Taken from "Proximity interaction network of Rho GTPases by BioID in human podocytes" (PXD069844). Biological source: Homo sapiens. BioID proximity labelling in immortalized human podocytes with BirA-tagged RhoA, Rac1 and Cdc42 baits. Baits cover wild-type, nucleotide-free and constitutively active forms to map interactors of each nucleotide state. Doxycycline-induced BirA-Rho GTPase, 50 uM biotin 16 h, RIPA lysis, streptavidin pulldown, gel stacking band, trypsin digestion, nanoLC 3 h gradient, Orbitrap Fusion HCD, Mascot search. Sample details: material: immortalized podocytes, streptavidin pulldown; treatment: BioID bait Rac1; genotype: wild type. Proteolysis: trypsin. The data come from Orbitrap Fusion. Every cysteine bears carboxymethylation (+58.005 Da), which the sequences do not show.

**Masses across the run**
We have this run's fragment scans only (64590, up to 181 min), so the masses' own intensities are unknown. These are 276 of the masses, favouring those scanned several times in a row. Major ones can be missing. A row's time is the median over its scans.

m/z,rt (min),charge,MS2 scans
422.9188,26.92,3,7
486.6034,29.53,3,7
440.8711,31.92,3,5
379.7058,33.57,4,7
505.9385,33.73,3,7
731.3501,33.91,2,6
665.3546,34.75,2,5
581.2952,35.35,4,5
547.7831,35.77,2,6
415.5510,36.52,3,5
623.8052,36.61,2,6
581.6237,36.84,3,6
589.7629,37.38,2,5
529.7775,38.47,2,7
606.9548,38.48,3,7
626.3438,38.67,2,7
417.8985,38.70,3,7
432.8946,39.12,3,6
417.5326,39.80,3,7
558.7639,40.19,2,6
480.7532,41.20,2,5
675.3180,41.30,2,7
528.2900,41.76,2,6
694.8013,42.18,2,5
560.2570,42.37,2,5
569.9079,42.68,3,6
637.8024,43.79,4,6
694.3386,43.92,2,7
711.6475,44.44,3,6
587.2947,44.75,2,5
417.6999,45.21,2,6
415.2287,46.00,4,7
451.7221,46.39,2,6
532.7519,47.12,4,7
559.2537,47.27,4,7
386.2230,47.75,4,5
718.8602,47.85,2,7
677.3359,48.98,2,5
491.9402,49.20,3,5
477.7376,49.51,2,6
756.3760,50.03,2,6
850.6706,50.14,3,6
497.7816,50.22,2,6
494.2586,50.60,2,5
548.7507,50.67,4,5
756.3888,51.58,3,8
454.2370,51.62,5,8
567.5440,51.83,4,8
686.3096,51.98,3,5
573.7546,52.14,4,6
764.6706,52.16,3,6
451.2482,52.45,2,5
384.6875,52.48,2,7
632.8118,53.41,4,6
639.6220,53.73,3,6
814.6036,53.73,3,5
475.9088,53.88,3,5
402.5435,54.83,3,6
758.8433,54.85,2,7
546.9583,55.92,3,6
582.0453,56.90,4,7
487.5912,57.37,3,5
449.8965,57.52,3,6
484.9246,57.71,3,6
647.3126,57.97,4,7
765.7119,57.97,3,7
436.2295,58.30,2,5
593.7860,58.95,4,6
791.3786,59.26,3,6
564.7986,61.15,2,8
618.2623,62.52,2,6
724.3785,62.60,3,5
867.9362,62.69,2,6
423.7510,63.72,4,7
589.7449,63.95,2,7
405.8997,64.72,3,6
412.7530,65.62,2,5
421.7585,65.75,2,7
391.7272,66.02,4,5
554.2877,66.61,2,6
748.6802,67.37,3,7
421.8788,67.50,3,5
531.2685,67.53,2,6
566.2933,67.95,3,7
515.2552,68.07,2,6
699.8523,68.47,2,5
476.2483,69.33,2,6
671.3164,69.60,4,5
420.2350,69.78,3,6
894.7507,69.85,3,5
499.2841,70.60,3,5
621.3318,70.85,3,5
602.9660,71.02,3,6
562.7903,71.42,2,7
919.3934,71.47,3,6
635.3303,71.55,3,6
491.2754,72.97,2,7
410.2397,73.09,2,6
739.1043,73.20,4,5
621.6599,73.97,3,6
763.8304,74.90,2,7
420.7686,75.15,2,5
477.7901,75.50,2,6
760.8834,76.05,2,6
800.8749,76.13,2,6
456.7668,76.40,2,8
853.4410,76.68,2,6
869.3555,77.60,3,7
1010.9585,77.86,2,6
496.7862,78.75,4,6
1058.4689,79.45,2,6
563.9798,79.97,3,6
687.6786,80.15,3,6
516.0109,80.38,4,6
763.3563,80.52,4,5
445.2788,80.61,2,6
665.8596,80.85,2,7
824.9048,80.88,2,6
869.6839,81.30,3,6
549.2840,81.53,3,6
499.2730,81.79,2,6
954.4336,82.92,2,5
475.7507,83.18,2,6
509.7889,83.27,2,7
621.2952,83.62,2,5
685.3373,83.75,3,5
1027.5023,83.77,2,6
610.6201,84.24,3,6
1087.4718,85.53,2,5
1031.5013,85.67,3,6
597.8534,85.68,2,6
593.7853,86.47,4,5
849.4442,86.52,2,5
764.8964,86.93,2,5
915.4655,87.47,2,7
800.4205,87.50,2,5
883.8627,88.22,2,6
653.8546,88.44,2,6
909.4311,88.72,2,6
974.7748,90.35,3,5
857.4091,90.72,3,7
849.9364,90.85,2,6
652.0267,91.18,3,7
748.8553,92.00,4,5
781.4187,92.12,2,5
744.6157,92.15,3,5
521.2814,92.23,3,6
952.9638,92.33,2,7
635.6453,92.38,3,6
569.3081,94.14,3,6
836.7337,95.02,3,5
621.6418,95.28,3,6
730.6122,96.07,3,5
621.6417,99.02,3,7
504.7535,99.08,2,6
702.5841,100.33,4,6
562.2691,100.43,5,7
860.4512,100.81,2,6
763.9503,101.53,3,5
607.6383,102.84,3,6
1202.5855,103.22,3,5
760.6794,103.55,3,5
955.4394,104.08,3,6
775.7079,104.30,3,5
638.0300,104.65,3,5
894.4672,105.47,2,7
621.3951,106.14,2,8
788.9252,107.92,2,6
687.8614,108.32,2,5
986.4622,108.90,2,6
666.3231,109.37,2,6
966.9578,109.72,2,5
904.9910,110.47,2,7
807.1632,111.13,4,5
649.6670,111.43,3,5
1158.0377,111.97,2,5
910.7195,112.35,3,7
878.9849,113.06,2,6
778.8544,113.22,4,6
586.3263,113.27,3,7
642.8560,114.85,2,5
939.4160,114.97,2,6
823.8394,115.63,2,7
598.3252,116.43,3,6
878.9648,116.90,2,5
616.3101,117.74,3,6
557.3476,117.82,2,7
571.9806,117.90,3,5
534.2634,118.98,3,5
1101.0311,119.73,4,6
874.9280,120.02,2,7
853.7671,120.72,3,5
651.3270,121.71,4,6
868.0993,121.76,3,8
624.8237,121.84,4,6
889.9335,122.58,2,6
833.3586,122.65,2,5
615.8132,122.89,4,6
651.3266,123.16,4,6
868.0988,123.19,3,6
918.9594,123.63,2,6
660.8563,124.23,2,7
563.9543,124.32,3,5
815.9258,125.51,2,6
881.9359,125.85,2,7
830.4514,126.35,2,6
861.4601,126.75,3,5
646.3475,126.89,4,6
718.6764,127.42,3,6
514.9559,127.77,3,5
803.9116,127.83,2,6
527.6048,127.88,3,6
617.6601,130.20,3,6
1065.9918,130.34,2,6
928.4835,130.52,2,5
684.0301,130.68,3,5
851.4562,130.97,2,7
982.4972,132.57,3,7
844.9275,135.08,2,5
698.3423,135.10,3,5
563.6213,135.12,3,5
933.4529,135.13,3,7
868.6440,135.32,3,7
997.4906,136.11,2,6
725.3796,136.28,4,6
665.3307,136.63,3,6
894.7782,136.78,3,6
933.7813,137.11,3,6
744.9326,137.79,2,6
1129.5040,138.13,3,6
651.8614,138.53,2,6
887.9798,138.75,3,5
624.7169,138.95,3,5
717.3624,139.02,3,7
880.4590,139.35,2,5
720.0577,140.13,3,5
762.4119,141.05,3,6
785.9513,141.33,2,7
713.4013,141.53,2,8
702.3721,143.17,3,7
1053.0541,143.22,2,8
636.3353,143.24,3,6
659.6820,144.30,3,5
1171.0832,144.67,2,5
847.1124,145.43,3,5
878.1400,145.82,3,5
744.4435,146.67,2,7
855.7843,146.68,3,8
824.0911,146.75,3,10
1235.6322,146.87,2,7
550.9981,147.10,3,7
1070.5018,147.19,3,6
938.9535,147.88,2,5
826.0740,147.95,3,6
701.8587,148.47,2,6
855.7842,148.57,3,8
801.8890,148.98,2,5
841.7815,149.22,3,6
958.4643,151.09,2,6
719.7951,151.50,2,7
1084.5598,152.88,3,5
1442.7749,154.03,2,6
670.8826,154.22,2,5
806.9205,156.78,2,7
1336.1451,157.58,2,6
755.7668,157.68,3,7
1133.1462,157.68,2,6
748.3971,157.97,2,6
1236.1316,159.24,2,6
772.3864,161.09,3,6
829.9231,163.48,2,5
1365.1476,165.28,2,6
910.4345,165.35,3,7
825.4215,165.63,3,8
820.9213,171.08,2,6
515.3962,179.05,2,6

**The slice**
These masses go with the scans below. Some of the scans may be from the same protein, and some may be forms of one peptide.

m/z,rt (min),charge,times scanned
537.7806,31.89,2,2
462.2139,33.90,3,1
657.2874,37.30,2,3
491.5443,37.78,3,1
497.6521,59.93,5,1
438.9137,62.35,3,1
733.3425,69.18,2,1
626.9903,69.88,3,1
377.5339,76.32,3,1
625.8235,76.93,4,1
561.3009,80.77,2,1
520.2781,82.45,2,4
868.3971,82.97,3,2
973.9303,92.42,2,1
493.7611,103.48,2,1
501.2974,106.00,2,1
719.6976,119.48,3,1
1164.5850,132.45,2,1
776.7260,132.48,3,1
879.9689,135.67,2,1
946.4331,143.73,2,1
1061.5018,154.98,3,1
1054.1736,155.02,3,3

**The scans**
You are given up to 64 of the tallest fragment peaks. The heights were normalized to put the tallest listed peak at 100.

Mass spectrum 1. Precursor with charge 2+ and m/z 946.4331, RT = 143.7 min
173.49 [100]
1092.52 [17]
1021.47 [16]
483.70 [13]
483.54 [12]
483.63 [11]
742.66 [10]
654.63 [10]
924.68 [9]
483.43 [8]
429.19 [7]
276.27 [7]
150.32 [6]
Shortlist: {"DLEEALEAGGCDLETLR": "toss-up"}
Ions assigned:
173.49 [100] (unassigned)
1092.52 [17] (y10)
1021.47 [16] (y9)
483.70 [13] (unassigned)
483.54 [12] (unassigned)
483.63 [11] (unassigned)
742.66 [10] (unassigned)
654.63 [10] (unassigned)
924.68 [9] (unassigned)
483.43 [8] (unassigned)
429.19 [7] (unassigned)
276.27 [7] (unassigned)
150.32 [6] (unassigned)

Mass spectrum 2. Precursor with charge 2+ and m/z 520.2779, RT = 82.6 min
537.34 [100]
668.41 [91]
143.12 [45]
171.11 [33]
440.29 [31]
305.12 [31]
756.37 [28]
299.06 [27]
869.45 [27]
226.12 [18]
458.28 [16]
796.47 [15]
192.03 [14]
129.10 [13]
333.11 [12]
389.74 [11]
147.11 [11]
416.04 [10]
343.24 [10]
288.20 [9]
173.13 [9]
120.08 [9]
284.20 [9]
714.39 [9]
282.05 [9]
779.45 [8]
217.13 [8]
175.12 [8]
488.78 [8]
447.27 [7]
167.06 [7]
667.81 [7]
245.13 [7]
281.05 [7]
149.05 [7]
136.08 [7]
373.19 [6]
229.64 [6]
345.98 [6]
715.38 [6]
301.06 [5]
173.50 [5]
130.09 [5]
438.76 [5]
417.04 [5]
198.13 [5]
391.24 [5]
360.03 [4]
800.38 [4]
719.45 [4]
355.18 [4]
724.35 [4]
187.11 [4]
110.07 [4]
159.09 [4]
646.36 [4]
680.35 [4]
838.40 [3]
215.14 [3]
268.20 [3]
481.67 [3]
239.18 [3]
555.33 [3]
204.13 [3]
Shortlist: none found

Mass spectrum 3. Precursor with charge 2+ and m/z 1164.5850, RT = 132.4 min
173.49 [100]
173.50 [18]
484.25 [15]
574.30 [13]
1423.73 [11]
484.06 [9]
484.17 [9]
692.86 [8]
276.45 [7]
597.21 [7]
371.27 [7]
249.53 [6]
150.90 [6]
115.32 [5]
Shortlist: {"AQSFDVASVPPVAEWAVPQSSR": "toss-up"}
Ions assigned:
173.49 [100] (unassigned)
173.50 [18] (unassigned)
484.25 [15] (unassigned)
574.30 [13] (y5)
1423.73 [11] (y13)
484.06 [9] (unassigned)
484.17 [9] (unassigned)
692.86 [8] (unassigned)
276.45 [7] (unassigned)
597.21 [7] (unassigned)
371.27 [7] (unassigned)
249.53 [6] (unassigned)
150.90 [6] (unassigned)
115.32 [5] (unassigned)

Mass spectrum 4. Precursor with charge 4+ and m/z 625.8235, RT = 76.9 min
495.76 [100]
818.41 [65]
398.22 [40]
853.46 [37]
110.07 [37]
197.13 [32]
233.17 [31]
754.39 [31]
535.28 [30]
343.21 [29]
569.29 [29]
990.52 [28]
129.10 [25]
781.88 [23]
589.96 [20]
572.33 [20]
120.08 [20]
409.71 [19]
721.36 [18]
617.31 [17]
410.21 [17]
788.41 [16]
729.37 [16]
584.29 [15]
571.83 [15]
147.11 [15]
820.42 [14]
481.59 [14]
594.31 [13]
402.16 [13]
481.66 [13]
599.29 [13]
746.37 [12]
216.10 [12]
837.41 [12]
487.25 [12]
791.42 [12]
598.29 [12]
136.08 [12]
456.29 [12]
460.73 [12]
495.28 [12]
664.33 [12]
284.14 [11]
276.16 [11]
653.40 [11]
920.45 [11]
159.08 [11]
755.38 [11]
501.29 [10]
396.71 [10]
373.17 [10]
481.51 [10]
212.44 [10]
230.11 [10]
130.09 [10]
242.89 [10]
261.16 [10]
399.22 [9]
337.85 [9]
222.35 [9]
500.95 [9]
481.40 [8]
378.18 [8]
Shortlist: {"LFHQHQEPAKPAVQAPWSTAEK": "very likely"}
Ions assigned:
495.76 [100] (unassigned)
818.41 [65] (y7)
398.22 [40] (b3)
853.46 [37] (unassigned)
110.07 [37] (imm(H))
197.13 [32] (unassigned)
233.17 [31] (a2)
754.39 [31] (unassigned)
535.28 [30] (y5)
343.21 [29] (unassigned)
569.29 [29] (unassigned)
990.52 [28] (unassigned)
129.10 [25] (y1-H2O)
781.88 [23] (unassigned)
589.96 [20] (unassigned)
572.33 [20] (unassigned)
120.08 [20] (imm(F))
409.71 [19] (y7²⁺)
721.36 [18] (y6)
617.31 [17] (unassigned)
410.21 [17] (unassigned)
788.41 [16] (unassigned)
729.37 [16] (unassigned)
584.29 [15] (unassigned)
571.83 [15] (unassigned)
147.11 [15] (y1)
820.42 [14] (unassigned)
481.59 [14] (unassigned)
594.31 [13] (y11²⁺)
402.16 [13] (unassigned)
481.66 [13] (unassigned)
599.29 [13] (unassigned)
746.37 [12] (unassigned)
216.10 [12] (unassigned)
837.41 [12] (unassigned)
487.25 [12] (unassigned)
791.42 [12] (b6)
598.29 [12] (unassigned)
136.08 [12] (unassigned)
456.29 [12] (unassigned)
460.73 [12] (b7²⁺)
495.28 [12] (y14³⁺)
664.33 [12] (unassigned)
284.14 [11] (unassigned)
276.16 [11] (y2)
653.40 [11] (unassigned)
920.45 [11] (b7)
159.08 [11] (unassigned)
755.38 [11] (unassigned)
501.29 [10] (unassigned)
396.71 [10] (unassigned)
373.17 [10] (unassigned)
481.51 [10] (unassigned)
212.44 [10] (unassigned)
230.11 [10] (unassigned)
130.09 [10] (y1-NH3)
242.89 [10] (unassigned)
261.16 [10] (b2)
399.22 [9] (unassigned)
337.85 [9] (unassigned)
222.35 [9] (unassigned)
500.95 [9] (unassigned)
481.40 [8] (unassigned)
378.18 [8] (unassigned)

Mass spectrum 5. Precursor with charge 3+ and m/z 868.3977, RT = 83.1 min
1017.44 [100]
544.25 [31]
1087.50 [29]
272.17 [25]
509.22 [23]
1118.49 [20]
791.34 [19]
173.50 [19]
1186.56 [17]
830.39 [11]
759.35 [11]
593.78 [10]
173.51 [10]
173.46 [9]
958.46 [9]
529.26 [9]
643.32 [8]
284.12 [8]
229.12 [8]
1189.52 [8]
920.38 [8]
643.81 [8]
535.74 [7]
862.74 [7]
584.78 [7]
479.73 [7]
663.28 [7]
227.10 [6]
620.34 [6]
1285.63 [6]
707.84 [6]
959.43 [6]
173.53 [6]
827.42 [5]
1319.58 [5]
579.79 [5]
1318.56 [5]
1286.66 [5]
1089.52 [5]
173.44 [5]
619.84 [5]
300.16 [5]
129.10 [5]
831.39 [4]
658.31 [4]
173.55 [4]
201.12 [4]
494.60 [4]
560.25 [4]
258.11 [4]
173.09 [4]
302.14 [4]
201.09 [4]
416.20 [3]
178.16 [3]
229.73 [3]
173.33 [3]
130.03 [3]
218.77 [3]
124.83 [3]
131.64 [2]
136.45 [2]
Shortlist: {"KAEEATEAQEVVEATPEGACTEPR": "near certain"}
Ions assigned:
1017.44 [100] (y9)
544.25 [31] (b10²⁺)
1087.50 [29] (b10)
272.17 [25] (y2)
509.22 [23] (y9²⁺)
1118.49 [20] (y10)
791.34 [19] (y7)
173.50 [19] (unassigned)
1186.56 [17] (b11)
830.39 [11] (b8)
759.35 [11] (b7)
593.78 [10] (b11²⁺)
173.51 [10] (unassigned)
173.46 [9] (unassigned)
958.46 [9] (b9)
529.26 [9] (b5)
643.32 [8] (b12²⁺)
284.12 [8] (internal PEG)
229.12 [8] (internal EV)
1189.52 [8] (y11)
920.38 [8] (y8)
643.81 [8] (unassigned)
535.74 [7] (b10-NH3²⁺)
862.74 [7] (p-NH3³⁺)
584.78 [7] (b11-H2O²⁺)
479.73 [7] (b9²⁺)
663.28 [7] (y5)
227.10 [6] (internal PE)
620.34 [6] (unassigned)
1285.63 [6] (b12)
707.84 [6] (b13²⁺)
959.43 [6] (unassigned)
173.53 [6] (unassigned)
827.42 [5] (unassigned)
1319.58 [5] (unassigned)
579.79 [5] (unassigned)
1318.56 [5] (y12)
1286.66 [5] (unassigned)
1089.52 [5] (unassigned)
173.44 [5] (unassigned)
619.84 [5] (unassigned)
300.16 [5] (internal VEA)
129.10 [5] (unassigned)
831.39 [4] (unassigned)
658.31 [4] (unassigned)
173.55 [4] (unassigned)
201.12 [4] (internal EV-CO)
494.60 [4] (unassigned)
560.25 [4] (unassigned)
258.11 [4] (internal QE)
173.09 [4] (internal AT)
302.14 [4] (internal EAT)
201.09 [4] (internal AE)
416.20 [3] (unassigned)
178.16 [3] (unassigned)
229.73 [3] (unassigned)
173.33 [3] (unassigned)
130.03 [3] (unassigned)
218.77 [3] (unassigned)
124.83 [3] (unassigned)
131.64 [2] (unassigned)
136.45 [2] (unassigned)

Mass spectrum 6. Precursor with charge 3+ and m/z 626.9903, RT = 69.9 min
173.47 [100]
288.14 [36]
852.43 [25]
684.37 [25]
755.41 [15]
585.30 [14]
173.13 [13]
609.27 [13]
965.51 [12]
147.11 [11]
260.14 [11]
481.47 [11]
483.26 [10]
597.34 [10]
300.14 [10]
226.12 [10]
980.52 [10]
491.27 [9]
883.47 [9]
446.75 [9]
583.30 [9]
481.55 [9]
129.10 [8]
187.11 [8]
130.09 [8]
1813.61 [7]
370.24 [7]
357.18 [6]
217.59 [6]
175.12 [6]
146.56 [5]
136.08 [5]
Shortlist: unassigned

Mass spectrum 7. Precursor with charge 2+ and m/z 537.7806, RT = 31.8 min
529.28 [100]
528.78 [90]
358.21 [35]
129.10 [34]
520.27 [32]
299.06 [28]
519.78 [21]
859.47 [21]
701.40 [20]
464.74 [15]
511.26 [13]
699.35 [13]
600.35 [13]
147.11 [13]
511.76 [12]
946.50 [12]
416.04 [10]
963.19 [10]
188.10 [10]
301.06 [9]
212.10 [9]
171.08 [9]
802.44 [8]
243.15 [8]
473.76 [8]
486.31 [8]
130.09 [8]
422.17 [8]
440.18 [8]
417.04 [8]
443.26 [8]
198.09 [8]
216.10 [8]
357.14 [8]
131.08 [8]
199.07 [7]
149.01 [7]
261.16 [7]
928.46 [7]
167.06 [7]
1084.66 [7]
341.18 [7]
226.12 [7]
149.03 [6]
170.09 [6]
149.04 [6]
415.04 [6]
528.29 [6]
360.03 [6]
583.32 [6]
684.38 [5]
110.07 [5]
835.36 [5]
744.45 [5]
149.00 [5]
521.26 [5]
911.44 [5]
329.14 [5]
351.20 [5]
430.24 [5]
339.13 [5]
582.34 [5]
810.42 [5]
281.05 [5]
Shortlist: unknown

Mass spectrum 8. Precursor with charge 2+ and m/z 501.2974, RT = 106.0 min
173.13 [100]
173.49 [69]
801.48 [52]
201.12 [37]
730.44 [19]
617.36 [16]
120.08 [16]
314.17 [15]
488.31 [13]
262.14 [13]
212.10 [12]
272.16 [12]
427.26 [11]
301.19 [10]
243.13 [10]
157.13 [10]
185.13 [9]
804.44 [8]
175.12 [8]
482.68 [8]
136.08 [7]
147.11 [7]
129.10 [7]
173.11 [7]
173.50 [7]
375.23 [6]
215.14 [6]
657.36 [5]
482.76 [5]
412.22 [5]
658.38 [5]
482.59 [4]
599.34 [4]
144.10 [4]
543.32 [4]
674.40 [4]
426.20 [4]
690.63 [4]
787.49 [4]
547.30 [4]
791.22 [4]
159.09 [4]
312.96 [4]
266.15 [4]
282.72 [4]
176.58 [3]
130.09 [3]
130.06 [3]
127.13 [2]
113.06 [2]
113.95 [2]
Shortlist: {"SLAIELLDK": "near certain"}
Ions assigned:
173.13 [100] (a2)
173.49 [69] (unassigned)
801.48 [52] (y7)
201.12 [37] (b2)
730.44 [19] (y6)
617.36 [16] (y5)
120.08 [16] (unassigned)
314.17 [15] (internal AIE)
488.31 [13] (y4)
262.14 [13] (y2)
212.10 [12] (unassigned)
272.16 [12] (b3)
427.26 [11] (internal LAIE)
301.19 [10] (unassigned)
243.13 [10] (internal IE)
157.13 [10] (internal LA-CO)
185.13 [9] (internal LA)
804.44 [8] (unassigned)
175.12 [8] (unassigned)
482.68 [8] (unassigned)
136.08 [7] (unassigned)
147.11 [7] (y1)
129.10 [7] (y1-H2O)
173.11 [7] (unassigned)
173.50 [7] (unassigned)
375.23 [6] (y3)
215.14 [6] (internal IE-CO)
657.36 [5] (unassigned)
482.76 [5] (unassigned)
412.22 [5] (unassigned)
658.38 [5] (unassigned)
482.59 [4] (unassigned)
599.34 [4] (y5-H2O)
144.10 [4] (unassigned)
543.32 [4] (unassigned)
674.40 [4] (unassigned)
426.20 [4] (unassigned)
690.63 [4] (unassigned)
787.49 [4] (unassigned)
547.30 [4] (unassigned)
791.22 [4] (unassigned)
159.09 [4] (unassigned)
312.96 [4] (unassigned)
266.15 [4] (unassigned)
282.72 [4] (unassigned)
176.58 [3] (unassigned)
130.09 [3] (y1-NH3)
130.06 [3] (unassigned)
127.13 [2] (unassigned)
113.06 [2] (unassigned)
113.95 [2] (unassigned)

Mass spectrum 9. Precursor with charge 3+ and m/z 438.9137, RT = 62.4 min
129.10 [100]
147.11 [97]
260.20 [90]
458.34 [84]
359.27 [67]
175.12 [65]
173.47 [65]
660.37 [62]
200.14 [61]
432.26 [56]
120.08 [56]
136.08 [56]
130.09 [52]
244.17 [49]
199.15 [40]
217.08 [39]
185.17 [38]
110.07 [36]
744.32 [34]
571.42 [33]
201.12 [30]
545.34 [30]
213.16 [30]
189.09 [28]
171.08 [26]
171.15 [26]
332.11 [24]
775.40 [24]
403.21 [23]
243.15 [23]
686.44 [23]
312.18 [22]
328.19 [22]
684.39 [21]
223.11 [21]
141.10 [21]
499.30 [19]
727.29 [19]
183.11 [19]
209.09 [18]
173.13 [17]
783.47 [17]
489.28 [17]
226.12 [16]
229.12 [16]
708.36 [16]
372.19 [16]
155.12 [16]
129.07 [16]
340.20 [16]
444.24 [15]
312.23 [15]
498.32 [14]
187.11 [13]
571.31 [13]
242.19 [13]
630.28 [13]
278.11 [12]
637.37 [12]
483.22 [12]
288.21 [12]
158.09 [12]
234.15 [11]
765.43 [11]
Shortlist: {"NKEQEDIVVLK": "near certain"}
Ions assigned:
129.10 [100] (y1-H2O)
147.11 [97] (y1)
260.20 [90] (y2)
458.34 [84] (y4)
359.27 [67] (y3)
175.12 [65] (unassigned)
173.47 [65] (unassigned)
660.37 [62] (unassigned)
200.14 [61] (unassigned)
432.26 [56] (unassigned)
120.08 [56] (unassigned)
136.08 [56] (unassigned)
130.09 [52] (y1-NH3)
244.17 [49] (unassigned)
199.15 [40] (unassigned)
217.08 [39] (unassigned)
185.17 [38] (unassigned)
110.07 [36] (unassigned)
744.32 [34] (b6)
571.42 [33] (y5)
201.12 [30] (unassigned)
545.34 [30] (unassigned)
213.16 [30] (unassigned)
189.09 [28] (unassigned)
171.08 [26] (unassigned)
171.15 [26] (unassigned)
332.11 [24] (unassigned)
775.40 [24] (unassigned)
403.21 [23] (unassigned)
243.15 [23] (b2)
686.44 [23] (y6)
312.18 [22] (unassigned)
328.19 [22] (internal DIV)
684.39 [21] (unassigned)
223.11 [21] (unassigned)
141.10 [21] (unassigned)
499.30 [19] (unassigned)
727.29 [19] (b6-NH3)
183.11 [19] (unassigned)
209.09 [18] (unassigned)
173.13 [17] (unassigned)
783.47 [17] (unassigned)
489.28 [17] (unassigned)
226.12 [16] (b2-NH3)
229.12 [16] (unassigned)
708.36 [16] (unassigned)
372.19 [16] (b3)
155.12 [16] (unassigned)
129.07 [16] (unassigned)
340.20 [16] (unassigned)
444.24 [15] (unassigned)
312.23 [15] (internal IVV)
498.32 [14] (unassigned)
187.11 [13] (unassigned)
571.31 [13] (unassigned)
242.19 [13] (y2-H2O)
630.28 [13] (unassigned)
278.11 [12] (unassigned)
637.37 [12] (unassigned)
483.22 [12] (b4-NH3)
288.21 [12] (unassigned)
158.09 [12] (unassigned)
234.15 [11] (unassigned)
765.43 [11] (unassigned)

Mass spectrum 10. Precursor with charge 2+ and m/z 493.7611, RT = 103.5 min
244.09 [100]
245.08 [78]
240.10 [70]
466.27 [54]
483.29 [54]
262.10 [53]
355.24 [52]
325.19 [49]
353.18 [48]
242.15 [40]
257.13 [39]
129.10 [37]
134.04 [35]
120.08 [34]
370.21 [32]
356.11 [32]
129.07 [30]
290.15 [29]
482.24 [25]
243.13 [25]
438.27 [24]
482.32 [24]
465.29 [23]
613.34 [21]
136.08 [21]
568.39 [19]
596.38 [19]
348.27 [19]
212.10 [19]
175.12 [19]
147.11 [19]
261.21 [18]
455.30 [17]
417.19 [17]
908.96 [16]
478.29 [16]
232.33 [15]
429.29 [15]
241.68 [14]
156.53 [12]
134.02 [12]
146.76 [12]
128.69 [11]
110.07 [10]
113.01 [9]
Shortlist: none found

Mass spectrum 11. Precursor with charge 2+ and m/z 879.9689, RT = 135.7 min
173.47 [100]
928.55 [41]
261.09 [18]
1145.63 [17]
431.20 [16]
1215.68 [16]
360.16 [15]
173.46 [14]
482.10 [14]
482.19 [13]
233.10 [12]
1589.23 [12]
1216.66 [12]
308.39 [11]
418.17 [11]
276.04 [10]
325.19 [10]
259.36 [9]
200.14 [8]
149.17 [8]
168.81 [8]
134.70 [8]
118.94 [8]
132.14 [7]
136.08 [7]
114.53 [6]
Shortlist: {"CVVALATDPNILSLSGK": "very likely"}
Ions assigned:
173.47 [100] (unassigned)
928.55 [41] (y9)
261.09 [18] (b2)
1145.63 [17] (unassigned)
431.20 [16] (b4)
1215.68 [16] (unassigned)
360.16 [15] (b3)
173.46 [14] (unassigned)
482.10 [14] (unassigned)
482.19 [13] (unassigned)
233.10 [12] (a2)
1589.23 [12] (unassigned)
1216.66 [12] (unassigned)
308.39 [11] (unassigned)
418.17 [11] (unassigned)
276.04 [10] (unassigned)
325.19 [10] (internal PNI)
259.36 [9] (unassigned)
200.14 [8] (unassigned)
149.17 [8] (unassigned)
168.81 [8] (unassigned)
134.70 [8] (unassigned)
118.94 [8] (unassigned)
132.14 [7] (unassigned)
136.08 [7] (unassigned)
114.53 [6] (unassigned)

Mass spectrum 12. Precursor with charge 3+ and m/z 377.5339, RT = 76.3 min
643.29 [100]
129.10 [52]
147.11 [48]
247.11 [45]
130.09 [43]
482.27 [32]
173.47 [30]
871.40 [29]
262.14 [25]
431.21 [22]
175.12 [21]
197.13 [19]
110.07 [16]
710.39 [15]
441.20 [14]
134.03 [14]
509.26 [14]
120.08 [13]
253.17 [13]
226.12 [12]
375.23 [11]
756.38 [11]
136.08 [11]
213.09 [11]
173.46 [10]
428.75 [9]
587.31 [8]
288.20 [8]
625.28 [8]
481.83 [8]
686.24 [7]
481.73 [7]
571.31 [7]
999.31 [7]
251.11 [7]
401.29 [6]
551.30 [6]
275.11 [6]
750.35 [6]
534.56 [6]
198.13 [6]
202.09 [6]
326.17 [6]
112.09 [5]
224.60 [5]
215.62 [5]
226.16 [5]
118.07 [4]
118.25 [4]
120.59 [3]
Shortlist: {"LCLRPDIDK": "near certain"}
Ions assigned:
643.29 [100] (unassigned)
129.10 [52] (y1-H2O)
147.11 [48] (y1)
247.11 [45] (a2)
130.09 [43] (y1-NH3)
482.27 [32] (internal LRPD)
173.47 [30] (unassigned)
871.40 [29] (unassigned)
262.14 [25] (y2)
431.21 [22] (internal CLR)
175.12 [21] (unassigned)
197.13 [19] (unassigned)
110.07 [16] (unassigned)
710.39 [15] (unassigned)
441.20 [14] (unassigned)
134.03 [14] (unassigned)
509.26 [14] (y8²⁺)
120.08 [13] (unassigned)
253.17 [13] (unassigned)
226.12 [12] (unassigned)
375.23 [11] (y3)
756.38 [11] (b6)
136.08 [11] (unassigned)
213.09 [11] (unassigned)
173.46 [10] (unassigned)
428.75 [9] (y7²⁺)
587.31 [8] (y5)
288.20 [8] (unassigned)
625.28 [8] (unassigned)
481.83 [8] (unassigned)
686.24 [7] (unassigned)
481.73 [7] (unassigned)
571.31 [7] (unassigned)
999.31 [7] (unassigned)
251.11 [7] (unassigned)
401.29 [6] (unassigned)
551.30 [6] (unassigned)
275.11 [6] (b2)
750.35 [6] (unassigned)
534.56 [6] (unassigned)
198.13 [6] (unassigned)
202.09 [6] (unassigned)
326.17 [6] (internal PDI)
112.09 [5] (imm(R-NH3))
224.60 [5] (unassigned)
215.62 [5] (unassigned)
226.16 [5] (unassigned)
118.07 [4] (unassigned)
118.25 [4] (unassigned)
120.59 [3] (unassigned)

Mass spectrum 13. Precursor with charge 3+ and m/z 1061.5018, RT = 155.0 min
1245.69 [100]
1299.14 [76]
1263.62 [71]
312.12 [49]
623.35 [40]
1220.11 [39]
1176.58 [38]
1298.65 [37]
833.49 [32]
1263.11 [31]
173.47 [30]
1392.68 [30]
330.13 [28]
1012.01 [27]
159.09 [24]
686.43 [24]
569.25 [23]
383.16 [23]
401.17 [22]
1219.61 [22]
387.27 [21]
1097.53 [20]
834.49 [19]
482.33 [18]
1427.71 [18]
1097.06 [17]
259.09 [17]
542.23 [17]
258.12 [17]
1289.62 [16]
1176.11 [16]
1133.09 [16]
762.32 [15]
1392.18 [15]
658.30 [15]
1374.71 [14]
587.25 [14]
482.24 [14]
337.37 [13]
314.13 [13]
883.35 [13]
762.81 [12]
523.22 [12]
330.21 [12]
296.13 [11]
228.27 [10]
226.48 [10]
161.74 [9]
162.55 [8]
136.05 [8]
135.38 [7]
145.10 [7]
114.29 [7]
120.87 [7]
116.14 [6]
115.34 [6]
Shortlist: {"EEAAWASSSAGNPADGLATEPESVFALDVLR + a sodium ion in place of a proton (+21.982 Da) (site open)": "toss-up"}
Ions assigned:
1245.69 [100] (y11)
1299.14 [76] (unassigned)
1263.62 [71] (y25²⁺ M+1)
312.12 [49] (b3-H2O)
623.35 [40] (y11²⁺)
1220.11 [39] (y24²⁺ M+1)
1176.58 [38] (unassigned)
1298.65 [37] (y26²⁺)
833.49 [32] (y7)
1263.11 [31] (y25²⁺)
173.47 [30] (unassigned)
1392.68 [30] (unassigned)
330.13 [28] (b3)
1012.01 [27] (unassigned)
159.09 [24] (imm(W))
686.43 [24] (y6)
569.25 [23] (b5-H2O)
383.16 [23] (b4-H2O)
401.17 [22] (b4)
1219.61 [22] (y24²⁺)
387.27 [21] (y3)
1097.53 [20] (unassigned)
834.49 [19] (unassigned)
482.33 [18] (unassigned)
1427.71 [18] (unassigned)
1097.06 [17] (y21²⁺)
259.09 [17] (b2)
542.23 [17] (unassigned)
258.12 [17] (internal AW)
1289.62 [16] (y26-H2O²⁺)
1176.11 [16] (y23²⁺)
1133.09 [16] (unassigned)
762.32 [15] (unassigned)
1392.18 [15] (unassigned)
658.30 [15] (unassigned)
1374.71 [14] (y12)
587.25 [14] (b5)
482.24 [14] (unassigned)
337.37 [13] (unassigned)
314.13 [13] (unassigned)
883.35 [13] (unassigned)
762.81 [12] (unassigned)
523.22 [12] (unassigned)
330.21 [12] (unassigned)
296.13 [11] (unassigned)
228.27 [10] (unassigned)
226.48 [10] (unassigned)
161.74 [9] (unassigned)
162.55 [8] (unassigned)
136.05 [8] (unassigned)
135.38 [7] (unassigned)
145.10 [7] (unassigned)
114.29 [7] (unassigned)
120.87 [7] (unassigned)
116.14 [6] (unassigned)
115.34 [6] (unassigned)

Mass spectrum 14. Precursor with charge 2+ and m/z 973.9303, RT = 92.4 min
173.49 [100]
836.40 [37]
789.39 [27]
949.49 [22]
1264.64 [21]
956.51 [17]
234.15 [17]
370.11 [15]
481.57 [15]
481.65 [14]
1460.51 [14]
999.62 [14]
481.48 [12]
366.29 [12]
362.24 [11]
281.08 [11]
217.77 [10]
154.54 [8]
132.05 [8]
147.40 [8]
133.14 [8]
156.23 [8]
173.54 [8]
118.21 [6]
Shortlist: {"(pyro)-QPCPSESDIITEEDKSK": "very likely"}
Ions assigned:
173.49 [100] (unassigned)
836.40 [37] (y7)
789.39 [27] (y14²⁺)
949.49 [22] (y8)
1264.64 [21] (y11)
956.51 [17] (unassigned)
234.15 [17] (y2)
370.11 [15] (b3)
481.57 [15] (unassigned)
481.65 [14] (unassigned)
1460.51 [14] (unassigned)
999.62 [14] (unassigned)
481.48 [12] (unassigned)
366.29 [12] (unassigned)
362.24 [11] (y3)
281.08 [11] (unassigned)
217.77 [10] (unassigned)
154.54 [8] (unassigned)
132.05 [8] (unassigned)
147.40 [8] (unassigned)
133.14 [8] (unassigned)
156.23 [8] (unassigned)
173.54 [8] (unassigned)
118.21 [6] (unassigned)

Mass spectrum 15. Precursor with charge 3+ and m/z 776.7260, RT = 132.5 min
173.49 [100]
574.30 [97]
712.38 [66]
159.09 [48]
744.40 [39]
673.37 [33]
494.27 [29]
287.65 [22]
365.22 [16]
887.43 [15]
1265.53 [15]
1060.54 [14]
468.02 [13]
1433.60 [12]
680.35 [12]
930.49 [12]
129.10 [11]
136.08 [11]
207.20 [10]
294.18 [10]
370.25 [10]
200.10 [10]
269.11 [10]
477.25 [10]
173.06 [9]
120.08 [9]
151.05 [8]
Shortlist: {"AQSFDVASVPPVAEWAVPQSSR": "very likely"}
Ions assigned:
173.49 [100] (unassigned)
574.30 [97] (y5)
712.38 [66] (y13²⁺)
159.09 [48] (imm(W))
744.40 [39] (y7)
673.37 [33] (y6)
494.27 [29] (internal PPVAE)
287.65 [22] (y5²⁺)
365.22 [16] (internal PPVA)
887.43 [15] (b9-H2O)
1265.53 [15] (unassigned)
1060.54 [14] (unassigned)
468.02 [13] (unassigned)
1433.60 [12] (unassigned)
680.35 [12] (internal PPVAEW)
930.49 [12] (y8)
129.10 [11] (unassigned)
136.08 [11] (unassigned)
207.20 [10] (unassigned)
294.18 [10] (internal VPP)
370.25 [10] (unassigned)
200.10 [10] (b2)
269.11 [10] (unassigned)
477.25 [10] (y4)
173.06 [9] (unassigned)
120.08 [9] (imm(F))
151.05 [8] (unassigned)

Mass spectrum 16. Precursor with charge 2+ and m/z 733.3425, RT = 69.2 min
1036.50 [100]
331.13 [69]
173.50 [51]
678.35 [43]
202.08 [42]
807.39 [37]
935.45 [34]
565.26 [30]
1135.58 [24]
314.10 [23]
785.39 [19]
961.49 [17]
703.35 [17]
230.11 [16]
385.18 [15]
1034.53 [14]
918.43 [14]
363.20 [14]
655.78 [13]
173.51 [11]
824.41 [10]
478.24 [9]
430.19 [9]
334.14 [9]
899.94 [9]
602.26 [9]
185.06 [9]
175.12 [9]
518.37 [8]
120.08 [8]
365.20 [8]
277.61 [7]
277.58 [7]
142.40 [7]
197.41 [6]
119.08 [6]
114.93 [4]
Shortlist: {"SNEVTQEISDSTR": "near certain"}
Ions assigned:
1036.50 [100] (y9)
331.13 [69] (b3)
173.50 [51] (unassigned)
678.35 [43] (y6)
202.08 [42] (b2)
807.39 [37] (y7)
935.45 [34] (y8)
565.26 [30] (y5)
1135.58 [24] (y10)
314.10 [23] (b3-NH3)
785.39 [19] (unassigned)
961.49 [17] (unassigned)
703.35 [17] (unassigned)
230.11 [16] (internal TQ)
385.18 [15] (unassigned)
1034.53 [14] (unassigned)
918.43 [14] (y8-NH3)
363.20 [14] (y3)
655.78 [13] (unassigned)
173.51 [11] (unassigned)
824.41 [10] (unassigned)
478.24 [9] (y4)
430.19 [9] (b4)
334.14 [9] (unassigned)
899.94 [9] (unassigned)
602.26 [9] (unassigned)
185.06 [9] (b2-NH3)
175.12 [9] (y1)
518.37 [8] (unassigned)
120.08 [8] (unassigned)
365.20 [8] (unassigned)
277.61 [7] (unassigned)
277.58 [7] (unassigned)
142.40 [7] (unassigned)
197.41 [6] (unassigned)
119.08 [6] (unassigned)
114.93 [4] (unassigned)

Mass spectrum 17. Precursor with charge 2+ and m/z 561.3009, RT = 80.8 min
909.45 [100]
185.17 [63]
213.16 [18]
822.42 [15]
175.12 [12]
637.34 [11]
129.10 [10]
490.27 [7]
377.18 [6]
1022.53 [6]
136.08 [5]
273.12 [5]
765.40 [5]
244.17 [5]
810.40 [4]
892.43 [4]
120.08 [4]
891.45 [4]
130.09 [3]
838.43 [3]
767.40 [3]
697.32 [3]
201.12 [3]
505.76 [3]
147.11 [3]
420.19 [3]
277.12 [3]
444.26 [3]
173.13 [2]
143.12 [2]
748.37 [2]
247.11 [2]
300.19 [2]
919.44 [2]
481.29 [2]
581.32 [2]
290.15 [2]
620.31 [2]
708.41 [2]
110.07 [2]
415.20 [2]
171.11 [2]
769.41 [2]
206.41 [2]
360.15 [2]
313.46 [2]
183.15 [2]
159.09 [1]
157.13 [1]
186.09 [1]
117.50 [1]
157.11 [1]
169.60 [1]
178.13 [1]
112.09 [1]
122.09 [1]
Shortlist: {"VISGQFLSDR": "near certain"}
Ions assigned:
909.45 [100] (y8)
185.17 [63] (a2)
213.16 [18] (b2)
822.42 [15] (y7)
175.12 [12] (y1)
637.34 [11] (y5)
129.10 [10] (unassigned)
490.27 [7] (y4)
377.18 [6] (y3)
1022.53 [6] (y9)
136.08 [5] (unassigned)
273.12 [5] (y2-NH3)
765.40 [5] (y6)
244.17 [5] (unassigned)
810.40 [4] (unassigned)
892.43 [4] (unassigned)
120.08 [4] (imm(F))
891.45 [4] (unassigned)
130.09 [3] (unassigned)
838.43 [3] (unassigned)
767.40 [3] (unassigned)
697.32 [3] (unassigned)
201.12 [3] (internal IS)
505.76 [3] (unassigned)
147.11 [3] (unassigned)
420.19 [3] (internal SGQF)
277.12 [3] (unassigned)
444.26 [3] (unassigned)
173.13 [2] (internal IS-CO)
143.12 [2] (unassigned)
748.37 [2] (y6-NH3)
247.11 [2] (unassigned)
300.19 [2] (b3)
919.44 [2] (unassigned)
481.29 [2] (unassigned)
581.32 [2] (unassigned)
290.15 [2] (y2)
620.31 [2] (y5-NH3)
708.41 [2] (unassigned)
110.07 [2] (unassigned)
415.20 [2] (unassigned)
171.11 [2] (unassigned)
769.41 [2] (unassigned)
206.41 [2] (unassigned)
360.15 [2] (y3-NH3)
313.46 [2] (unassigned)
183.15 [2] (unassigned)
159.09 [1] (unassigned)
157.13 [1] (unassigned)
186.09 [1] (internal GQ)
117.50 [1] (unassigned)
157.11 [1] (y1-H2O)
169.60 [1] (unassigned)
178.13 [1] (unassigned)
112.09 [1] (imm(R-NH3))
122.09 [1] (unassigned)

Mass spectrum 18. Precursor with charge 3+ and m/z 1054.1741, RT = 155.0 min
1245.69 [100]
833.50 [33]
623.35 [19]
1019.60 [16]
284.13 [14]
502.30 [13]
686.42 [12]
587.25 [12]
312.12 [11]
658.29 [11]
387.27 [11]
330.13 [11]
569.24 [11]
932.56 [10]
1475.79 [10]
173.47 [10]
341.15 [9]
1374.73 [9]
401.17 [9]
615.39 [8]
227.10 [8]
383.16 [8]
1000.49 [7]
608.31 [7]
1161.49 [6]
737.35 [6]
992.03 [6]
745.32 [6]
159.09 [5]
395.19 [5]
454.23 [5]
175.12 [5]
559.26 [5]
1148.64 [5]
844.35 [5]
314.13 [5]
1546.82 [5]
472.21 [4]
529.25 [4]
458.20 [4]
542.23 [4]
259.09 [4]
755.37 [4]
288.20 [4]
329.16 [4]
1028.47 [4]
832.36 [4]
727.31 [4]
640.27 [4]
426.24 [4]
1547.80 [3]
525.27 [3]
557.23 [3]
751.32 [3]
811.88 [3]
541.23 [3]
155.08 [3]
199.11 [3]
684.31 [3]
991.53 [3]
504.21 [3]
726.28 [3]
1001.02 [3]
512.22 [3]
Shortlist: {"EEAAWASSSAGNPADGLATEPESVFALDVLR": "near certain"}
Ions assigned:
1245.69 [100] (y11)
833.50 [33] (y7)
623.35 [19] (y11²⁺)
1019.60 [16] (y9)
284.13 [14] (internal PAD)
502.30 [13] (y4)
686.42 [12] (y6)
587.25 [12] (b5)
312.12 [11] (b3-H2O)
658.29 [11] (b6)
387.27 [11] (y3)
330.13 [11] (b3)
569.24 [11] (b5-H2O)
932.56 [10] (y8)
1475.79 [10] (y13)
173.47 [10] (unassigned)
341.15 [9] (internal PADG)
1374.73 [9] (y12)
401.17 [9] (b4)
615.39 [8] (y5)
227.10 [8] (internal EP)
383.16 [8] (b4-H2O)
1000.49 [7] (unassigned)
608.31 [7] (unassigned)
1161.49 [6] (b12)
737.35 [6] (unassigned)
992.03 [6] (y19-H2O²⁺ M+1)
745.32 [6] (b7)
159.09 [5] (imm(W))
395.19 [5] (unassigned)
454.23 [5] (internal PADGL)
175.12 [5] (y1)
559.26 [5] (a5)
1148.64 [5] (y10)
844.35 [5] (unassigned)
314.13 [5] (internal PES)
1546.82 [5] (y14)
472.21 [4] (unassigned)
529.25 [4] (unassigned)
458.20 [4] (internal EAAW)
542.23 [4] (unassigned)
259.09 [4] (b2)
755.37 [4] (unassigned)
288.20 [4] (y2)
329.16 [4] (internal AAW)
1028.47 [4] (unassigned)
832.36 [4] (b8)
727.31 [4] (b7-H2O)
640.27 [4] (b6-H2O)
426.24 [4] (unassigned)
1547.80 [3] (unassigned)
525.27 [3] (internal PADGLA)
557.23 [3] (unassigned)
751.32 [3] (unassigned)
811.88 [3] (unassigned)
541.23 [3] (unassigned)
155.08 [3] (unassigned)
199.11 [3] (internal EP-CO)
684.31 [3] (unassigned)
991.53 [3] (y19-H2O²⁺)
504.21 [3] (unassigned)
726.28 [3] (unassigned)
1001.02 [3] (unassigned)
512.22 [3] (unassigned)

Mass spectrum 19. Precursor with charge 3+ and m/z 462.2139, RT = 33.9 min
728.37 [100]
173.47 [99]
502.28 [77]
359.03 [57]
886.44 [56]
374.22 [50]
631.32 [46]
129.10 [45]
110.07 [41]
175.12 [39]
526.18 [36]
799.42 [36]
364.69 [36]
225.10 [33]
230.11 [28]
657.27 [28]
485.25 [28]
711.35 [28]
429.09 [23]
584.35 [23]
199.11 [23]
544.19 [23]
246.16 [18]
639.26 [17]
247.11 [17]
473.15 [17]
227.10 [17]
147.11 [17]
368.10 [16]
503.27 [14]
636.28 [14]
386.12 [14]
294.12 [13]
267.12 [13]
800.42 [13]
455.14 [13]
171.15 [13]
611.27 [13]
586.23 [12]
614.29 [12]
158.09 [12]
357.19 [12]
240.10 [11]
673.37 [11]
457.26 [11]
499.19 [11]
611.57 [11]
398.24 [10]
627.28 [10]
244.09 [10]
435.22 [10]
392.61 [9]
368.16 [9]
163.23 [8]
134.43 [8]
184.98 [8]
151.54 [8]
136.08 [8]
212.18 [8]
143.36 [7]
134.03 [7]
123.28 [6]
Shortlist: {"ICSHSAPEQQAR": "near certain"}
Ions assigned:
728.37 [100] (y6)
173.47 [99] (unassigned)
502.28 [77] (y4)
359.03 [57] (unassigned)
886.44 [56] (y8)
374.22 [50] (y3)
631.32 [46] (y5)
129.10 [45] (unassigned)
110.07 [41] (imm(H))
175.12 [39] (y1)
526.18 [36] (unassigned)
799.42 [36] (unassigned)
364.69 [36] (y6²⁺)
225.10 [33] (internal SH)
230.11 [28] (unassigned)
657.27 [28] (b6)
485.25 [28] (y4-NH3)
711.35 [28] (y6-NH3)
429.09 [23] (unassigned)
584.35 [23] (unassigned)
199.11 [23] (internal PE-CO)
544.19 [23] (unassigned)
246.16 [18] (y2)
639.26 [17] (b6-H2O)
247.11 [17] (a2)
473.15 [17] (internal CSHS)
227.10 [17] (internal PE)
147.11 [17] (unassigned)
368.10 [16] (internal CSH-H2O)
503.27 [14] (unassigned)
636.28 [14] (y11²⁺)
386.12 [14] (internal CSH)
294.12 [13] (unassigned)
267.12 [13] (unassigned)
800.42 [13] (unassigned)
455.14 [13] (unassigned)
171.15 [13] (unassigned)
611.27 [13] (unassigned)
586.23 [12] (b5)
614.29 [12] (y5-NH3)
158.09 [12] (y1-NH3)
357.19 [12] (y3-NH3)
240.10 [11] (unassigned)
673.37 [11] (unassigned)
457.26 [11] (unassigned)
499.19 [11] (unassigned)
611.57 [11] (unassigned)
398.24 [10] (unassigned)
627.28 [10] (y11-H2O²⁺)
244.09 [10] (unassigned)
435.22 [10] (y8-NH3²⁺)
392.61 [9] (unassigned)
368.16 [9] (unassigned)
163.23 [8] (unassigned)
134.43 [8] (unassigned)
184.98 [8] (unassigned)
151.54 [8] (unassigned)
136.08 [8] (unassigned)
212.18 [8] (unassigned)
143.36 [7] (unassigned)
134.03 [7] (unassigned)
123.28 [6] (unassigned)

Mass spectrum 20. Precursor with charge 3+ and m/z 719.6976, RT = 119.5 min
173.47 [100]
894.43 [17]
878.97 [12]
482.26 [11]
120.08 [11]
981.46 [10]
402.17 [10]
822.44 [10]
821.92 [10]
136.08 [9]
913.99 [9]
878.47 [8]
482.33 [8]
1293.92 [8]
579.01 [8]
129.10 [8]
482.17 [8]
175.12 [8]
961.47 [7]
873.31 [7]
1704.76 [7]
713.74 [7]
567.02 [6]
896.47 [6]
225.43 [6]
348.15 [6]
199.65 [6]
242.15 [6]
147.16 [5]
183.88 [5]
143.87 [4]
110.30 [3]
Shortlist: {"DSGAALGLGIALHSPCYAQVR": "very likely"}
Ions assigned:
173.47 [100] (unassigned)
894.43 [17] (y7)
878.97 [12] (y16²⁺ M+1)
482.26 [11] (unassigned)
120.08 [11] (unassigned)
981.46 [10] (y8)
402.17 [10] (b5)
822.44 [10] (unassigned)
821.92 [10] (y15²⁺)
136.08 [9] (imm(Y))
913.99 [9] (y17²⁺)
878.47 [8] (y16²⁺)
482.33 [8] (unassigned)
1293.92 [8] (unassigned)
579.01 [8] (unassigned)
129.10 [8] (unassigned)
482.17 [8] (unassigned)
175.12 [8] (y1)
961.47 [7] (unassigned)
873.31 [7] (unassigned)
1704.76 [7] (unassigned)
713.74 [7] (unassigned)
567.02 [6] (unassigned)
896.47 [6] (unassigned)
225.43 [6] (unassigned)
348.15 [6] (unassigned)
199.65 [6] (unassigned)
242.15 [6] (internal ALG)
147.16 [5] (unassigned)
183.88 [5] (unassigned)
143.87 [4] (unassigned)
110.30 [3] (unassigned)

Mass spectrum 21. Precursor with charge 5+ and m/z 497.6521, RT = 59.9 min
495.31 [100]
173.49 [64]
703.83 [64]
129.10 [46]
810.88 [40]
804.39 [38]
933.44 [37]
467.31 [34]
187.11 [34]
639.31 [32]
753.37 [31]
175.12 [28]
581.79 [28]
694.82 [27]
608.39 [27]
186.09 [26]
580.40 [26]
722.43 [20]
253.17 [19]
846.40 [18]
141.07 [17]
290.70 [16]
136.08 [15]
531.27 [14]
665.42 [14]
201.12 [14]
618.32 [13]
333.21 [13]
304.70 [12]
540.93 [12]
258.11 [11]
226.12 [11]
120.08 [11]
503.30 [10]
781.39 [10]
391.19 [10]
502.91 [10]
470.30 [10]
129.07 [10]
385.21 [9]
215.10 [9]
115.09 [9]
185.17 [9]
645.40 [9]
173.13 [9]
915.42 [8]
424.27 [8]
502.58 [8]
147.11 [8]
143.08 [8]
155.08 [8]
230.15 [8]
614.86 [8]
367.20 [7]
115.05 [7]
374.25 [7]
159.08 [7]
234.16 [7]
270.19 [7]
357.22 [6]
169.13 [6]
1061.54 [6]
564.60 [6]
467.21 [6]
Shortlist: {"LRPGALGGAADVEDTKEGEDEAKR": "near certain"}
Ions assigned:
495.31 [100] (b5)
173.49 [64] (unassigned)
703.83 [64] (y12²⁺)
129.10 [46] (unassigned)
810.88 [40] (y14²⁺)
804.39 [38] (y7)
933.44 [37] (y8)
467.31 [34] (a5)
187.11 [34] (internal DV-CO)
639.31 [32] (y11²⁺)
753.37 [31] (y13²⁺)
175.12 [28] (y1)
581.79 [28] (y10²⁺)
694.82 [27] (y12-H2O²⁺)
608.39 [27] (b6)
186.09 [26] (internal GGA)
580.40 [26] (a6)
722.43 [20] (b8)
253.17 [19] (b2-NH3)
846.40 [18] (y15²⁺)
141.07 [17] (unassigned)
290.70 [16] (unassigned)
136.08 [15] (unassigned)
531.27 [14] (y9²⁺)
665.42 [14] (b7)
201.12 [14] (unassigned)
618.32 [13] (y5)
333.21 [13] (b7²⁺)
304.70 [12] (b6²⁺)
540.93 [12] (y14³⁺)
258.11 [11] (internal AAD)
226.12 [11] (internal PGA)
120.08 [11] (unassigned)
503.30 [10] (y4)
781.39 [10] (unassigned)
391.19 [10] (unassigned)
502.91 [10] (y13³⁺ M+1)
470.30 [10] (unassigned)
129.07 [10] (internal GA)
385.21 [9] (unassigned)
215.10 [9] (internal DV)
115.09 [9] (internal AA-CO)
185.17 [9] (unassigned)
645.40 [9] (unassigned)
173.13 [9] (unassigned)
915.42 [8] (y8-H2O)
424.27 [8] (b4)
502.58 [8] (y13³⁺)
147.11 [8] (unassigned)
143.08 [8] (internal AA)
155.08 [8] (internal PG)
230.15 [8] (internal TK)
614.86 [8] (unassigned)
367.20 [7] (unassigned)
115.05 [7] (internal GG)
374.25 [7] (y3)
159.08 [7] (unassigned)
234.16 [7] (unassigned)
270.19 [7] (b2)
357.22 [6] (unassigned)
169.13 [6] (unassigned)
1061.54 [6] (y9)
564.60 [6] (y15³⁺)
467.21 [6] (unassigned)

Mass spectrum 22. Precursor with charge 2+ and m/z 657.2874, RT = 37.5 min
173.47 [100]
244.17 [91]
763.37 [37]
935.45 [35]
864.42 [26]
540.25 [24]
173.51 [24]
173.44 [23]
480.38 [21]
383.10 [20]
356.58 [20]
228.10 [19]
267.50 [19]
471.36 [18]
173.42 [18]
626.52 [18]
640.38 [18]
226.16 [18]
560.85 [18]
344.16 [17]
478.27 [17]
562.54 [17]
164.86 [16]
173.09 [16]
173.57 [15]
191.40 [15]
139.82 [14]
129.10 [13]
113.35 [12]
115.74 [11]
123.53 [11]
Shortlist: no peptide assigned

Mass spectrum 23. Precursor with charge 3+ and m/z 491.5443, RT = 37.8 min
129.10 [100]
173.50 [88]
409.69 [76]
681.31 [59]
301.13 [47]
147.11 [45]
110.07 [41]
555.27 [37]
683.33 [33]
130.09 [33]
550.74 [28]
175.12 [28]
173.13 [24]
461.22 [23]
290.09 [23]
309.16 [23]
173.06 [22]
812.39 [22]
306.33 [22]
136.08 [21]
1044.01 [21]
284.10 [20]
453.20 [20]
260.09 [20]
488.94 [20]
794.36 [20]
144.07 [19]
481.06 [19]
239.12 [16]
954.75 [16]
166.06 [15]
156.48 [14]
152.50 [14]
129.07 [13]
Shortlist: {"DGSLCQQQNEHR": "near certain"}
Ions assigned:
129.10 [100] (unassigned)
173.50 [88] (unassigned)
409.69 [76] (unassigned)
681.31 [59] (unassigned)
301.13 [47] (unassigned)
147.11 [45] (unassigned)
110.07 [41] (imm(H))
555.27 [37] (y4)
683.33 [33] (y5)
130.09 [33] (unassigned)
550.74 [28] (y8²⁺)
175.12 [28] (y1)
173.13 [24] (unassigned)
461.22 [23] (y7-H2O²⁺)
290.09 [23] (unassigned)
309.16 [23] (unassigned)
173.06 [22] (b2)
812.39 [22] (unassigned)
306.33 [22] (unassigned)
136.08 [21] (unassigned)
1044.01 [21] (unassigned)
284.10 [20] (unassigned)
453.20 [20] (unassigned)
260.09 [20] (b3)
488.94 [20] (unassigned)
794.36 [20] (y6-NH3)
144.07 [19] (unassigned)
481.06 [19] (unassigned)
239.12 [16] (unassigned)
954.75 [16] (unassigned)
166.06 [15] (unassigned)
156.48 [14] (unassigned)
152.50 [14] (unassigned)
129.07 [13] (unassigned)

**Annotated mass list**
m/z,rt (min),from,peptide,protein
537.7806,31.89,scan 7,unknown,-
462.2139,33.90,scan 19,ICSHSAPEQQAR,SURF6
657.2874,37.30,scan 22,unknown,-
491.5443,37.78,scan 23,DGSLCQQQNEHR,MAP4K3
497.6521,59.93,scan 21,LRPGALGGAADVEDTKEGEDEAKR,PLCB3
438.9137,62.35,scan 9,NKEQEDIVVLK,ITSN1
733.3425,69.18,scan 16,SNEVTQEISDSTR,MAP4K3
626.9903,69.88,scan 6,unknown,-
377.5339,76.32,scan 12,LCLRPDIDK,PLCB3
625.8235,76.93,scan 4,LFHQHQEPAKPAVQAPWSTAEK,ITSN1
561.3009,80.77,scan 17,VISGQFLSDR,PLCB3
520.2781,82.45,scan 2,unknown,-
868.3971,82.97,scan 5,KAEEATEAQEVVEATPEGACTEPR,SURF6
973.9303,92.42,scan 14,(pyro)-QPCPSESDIITEEDKSK,PSIP1
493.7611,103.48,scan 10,unknown,-
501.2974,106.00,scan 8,SLAIELLDK,MAP4K3
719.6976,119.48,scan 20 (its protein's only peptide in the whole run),DSGAALGLGIALHSPCYAQVR,G6PC3 (rests on one peptide)
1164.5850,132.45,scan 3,AQSFDVASVPPVAEWAVPQSSR (uncertain),"ITSN1, if the peptide is right"
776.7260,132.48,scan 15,AQSFDVASVPPVAEWAVPQSSR,ITSN1
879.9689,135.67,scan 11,CVVALATDPNILSLSGK,DHRS1
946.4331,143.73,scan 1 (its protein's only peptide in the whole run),DLEEALEAGGCDLETLR (uncertain),"TBC1D23, if the peptide is right (rests on one peptide)"
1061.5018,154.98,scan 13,EEAAWASSSAGNPADGLATEPESVFALDVLR + a sodium ion in place of a proton (+21.982 Da) (site open) (only a guess),"SURF6, if the peptide is right"
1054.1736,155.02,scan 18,EEAAWASSSAGNPADGLATEPESVFALDVLR,SURF6

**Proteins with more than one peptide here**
- Scans 4, 9 and 15: 3 peptides of Intersectin-1 (ITSN1, Q15811). These scans cover residues 201-222, 462-472 and 708-729 of its 1721 residues. Scan 3 may belong here too.
- Scans 5, 18 and 19: 3 peptides of Surfeit locus protein 6 (SURF6, O75683). These scans cover residues 18-29, 88-118 and 170-193 of its 361 residues. Scan 13 may belong here too.
- Scans 8, 16 and 23: 3 peptides of Mitogen-activated protein kinase kinase kinase kinase 3 (MAP4K3, Q8IVH8). These scans cover residues 280-288, 505-516 and 845-857 of its 894 residues.
- Scans 12, 17 and 21: 3 peptides of 1-phosphatidylinositol 4,5-bisphosphate phosphodiesterase beta-3 (PLCB3, Q01970). These scans cover residues 220-228, 732-741 and 1007-1030 of its 1234 residues.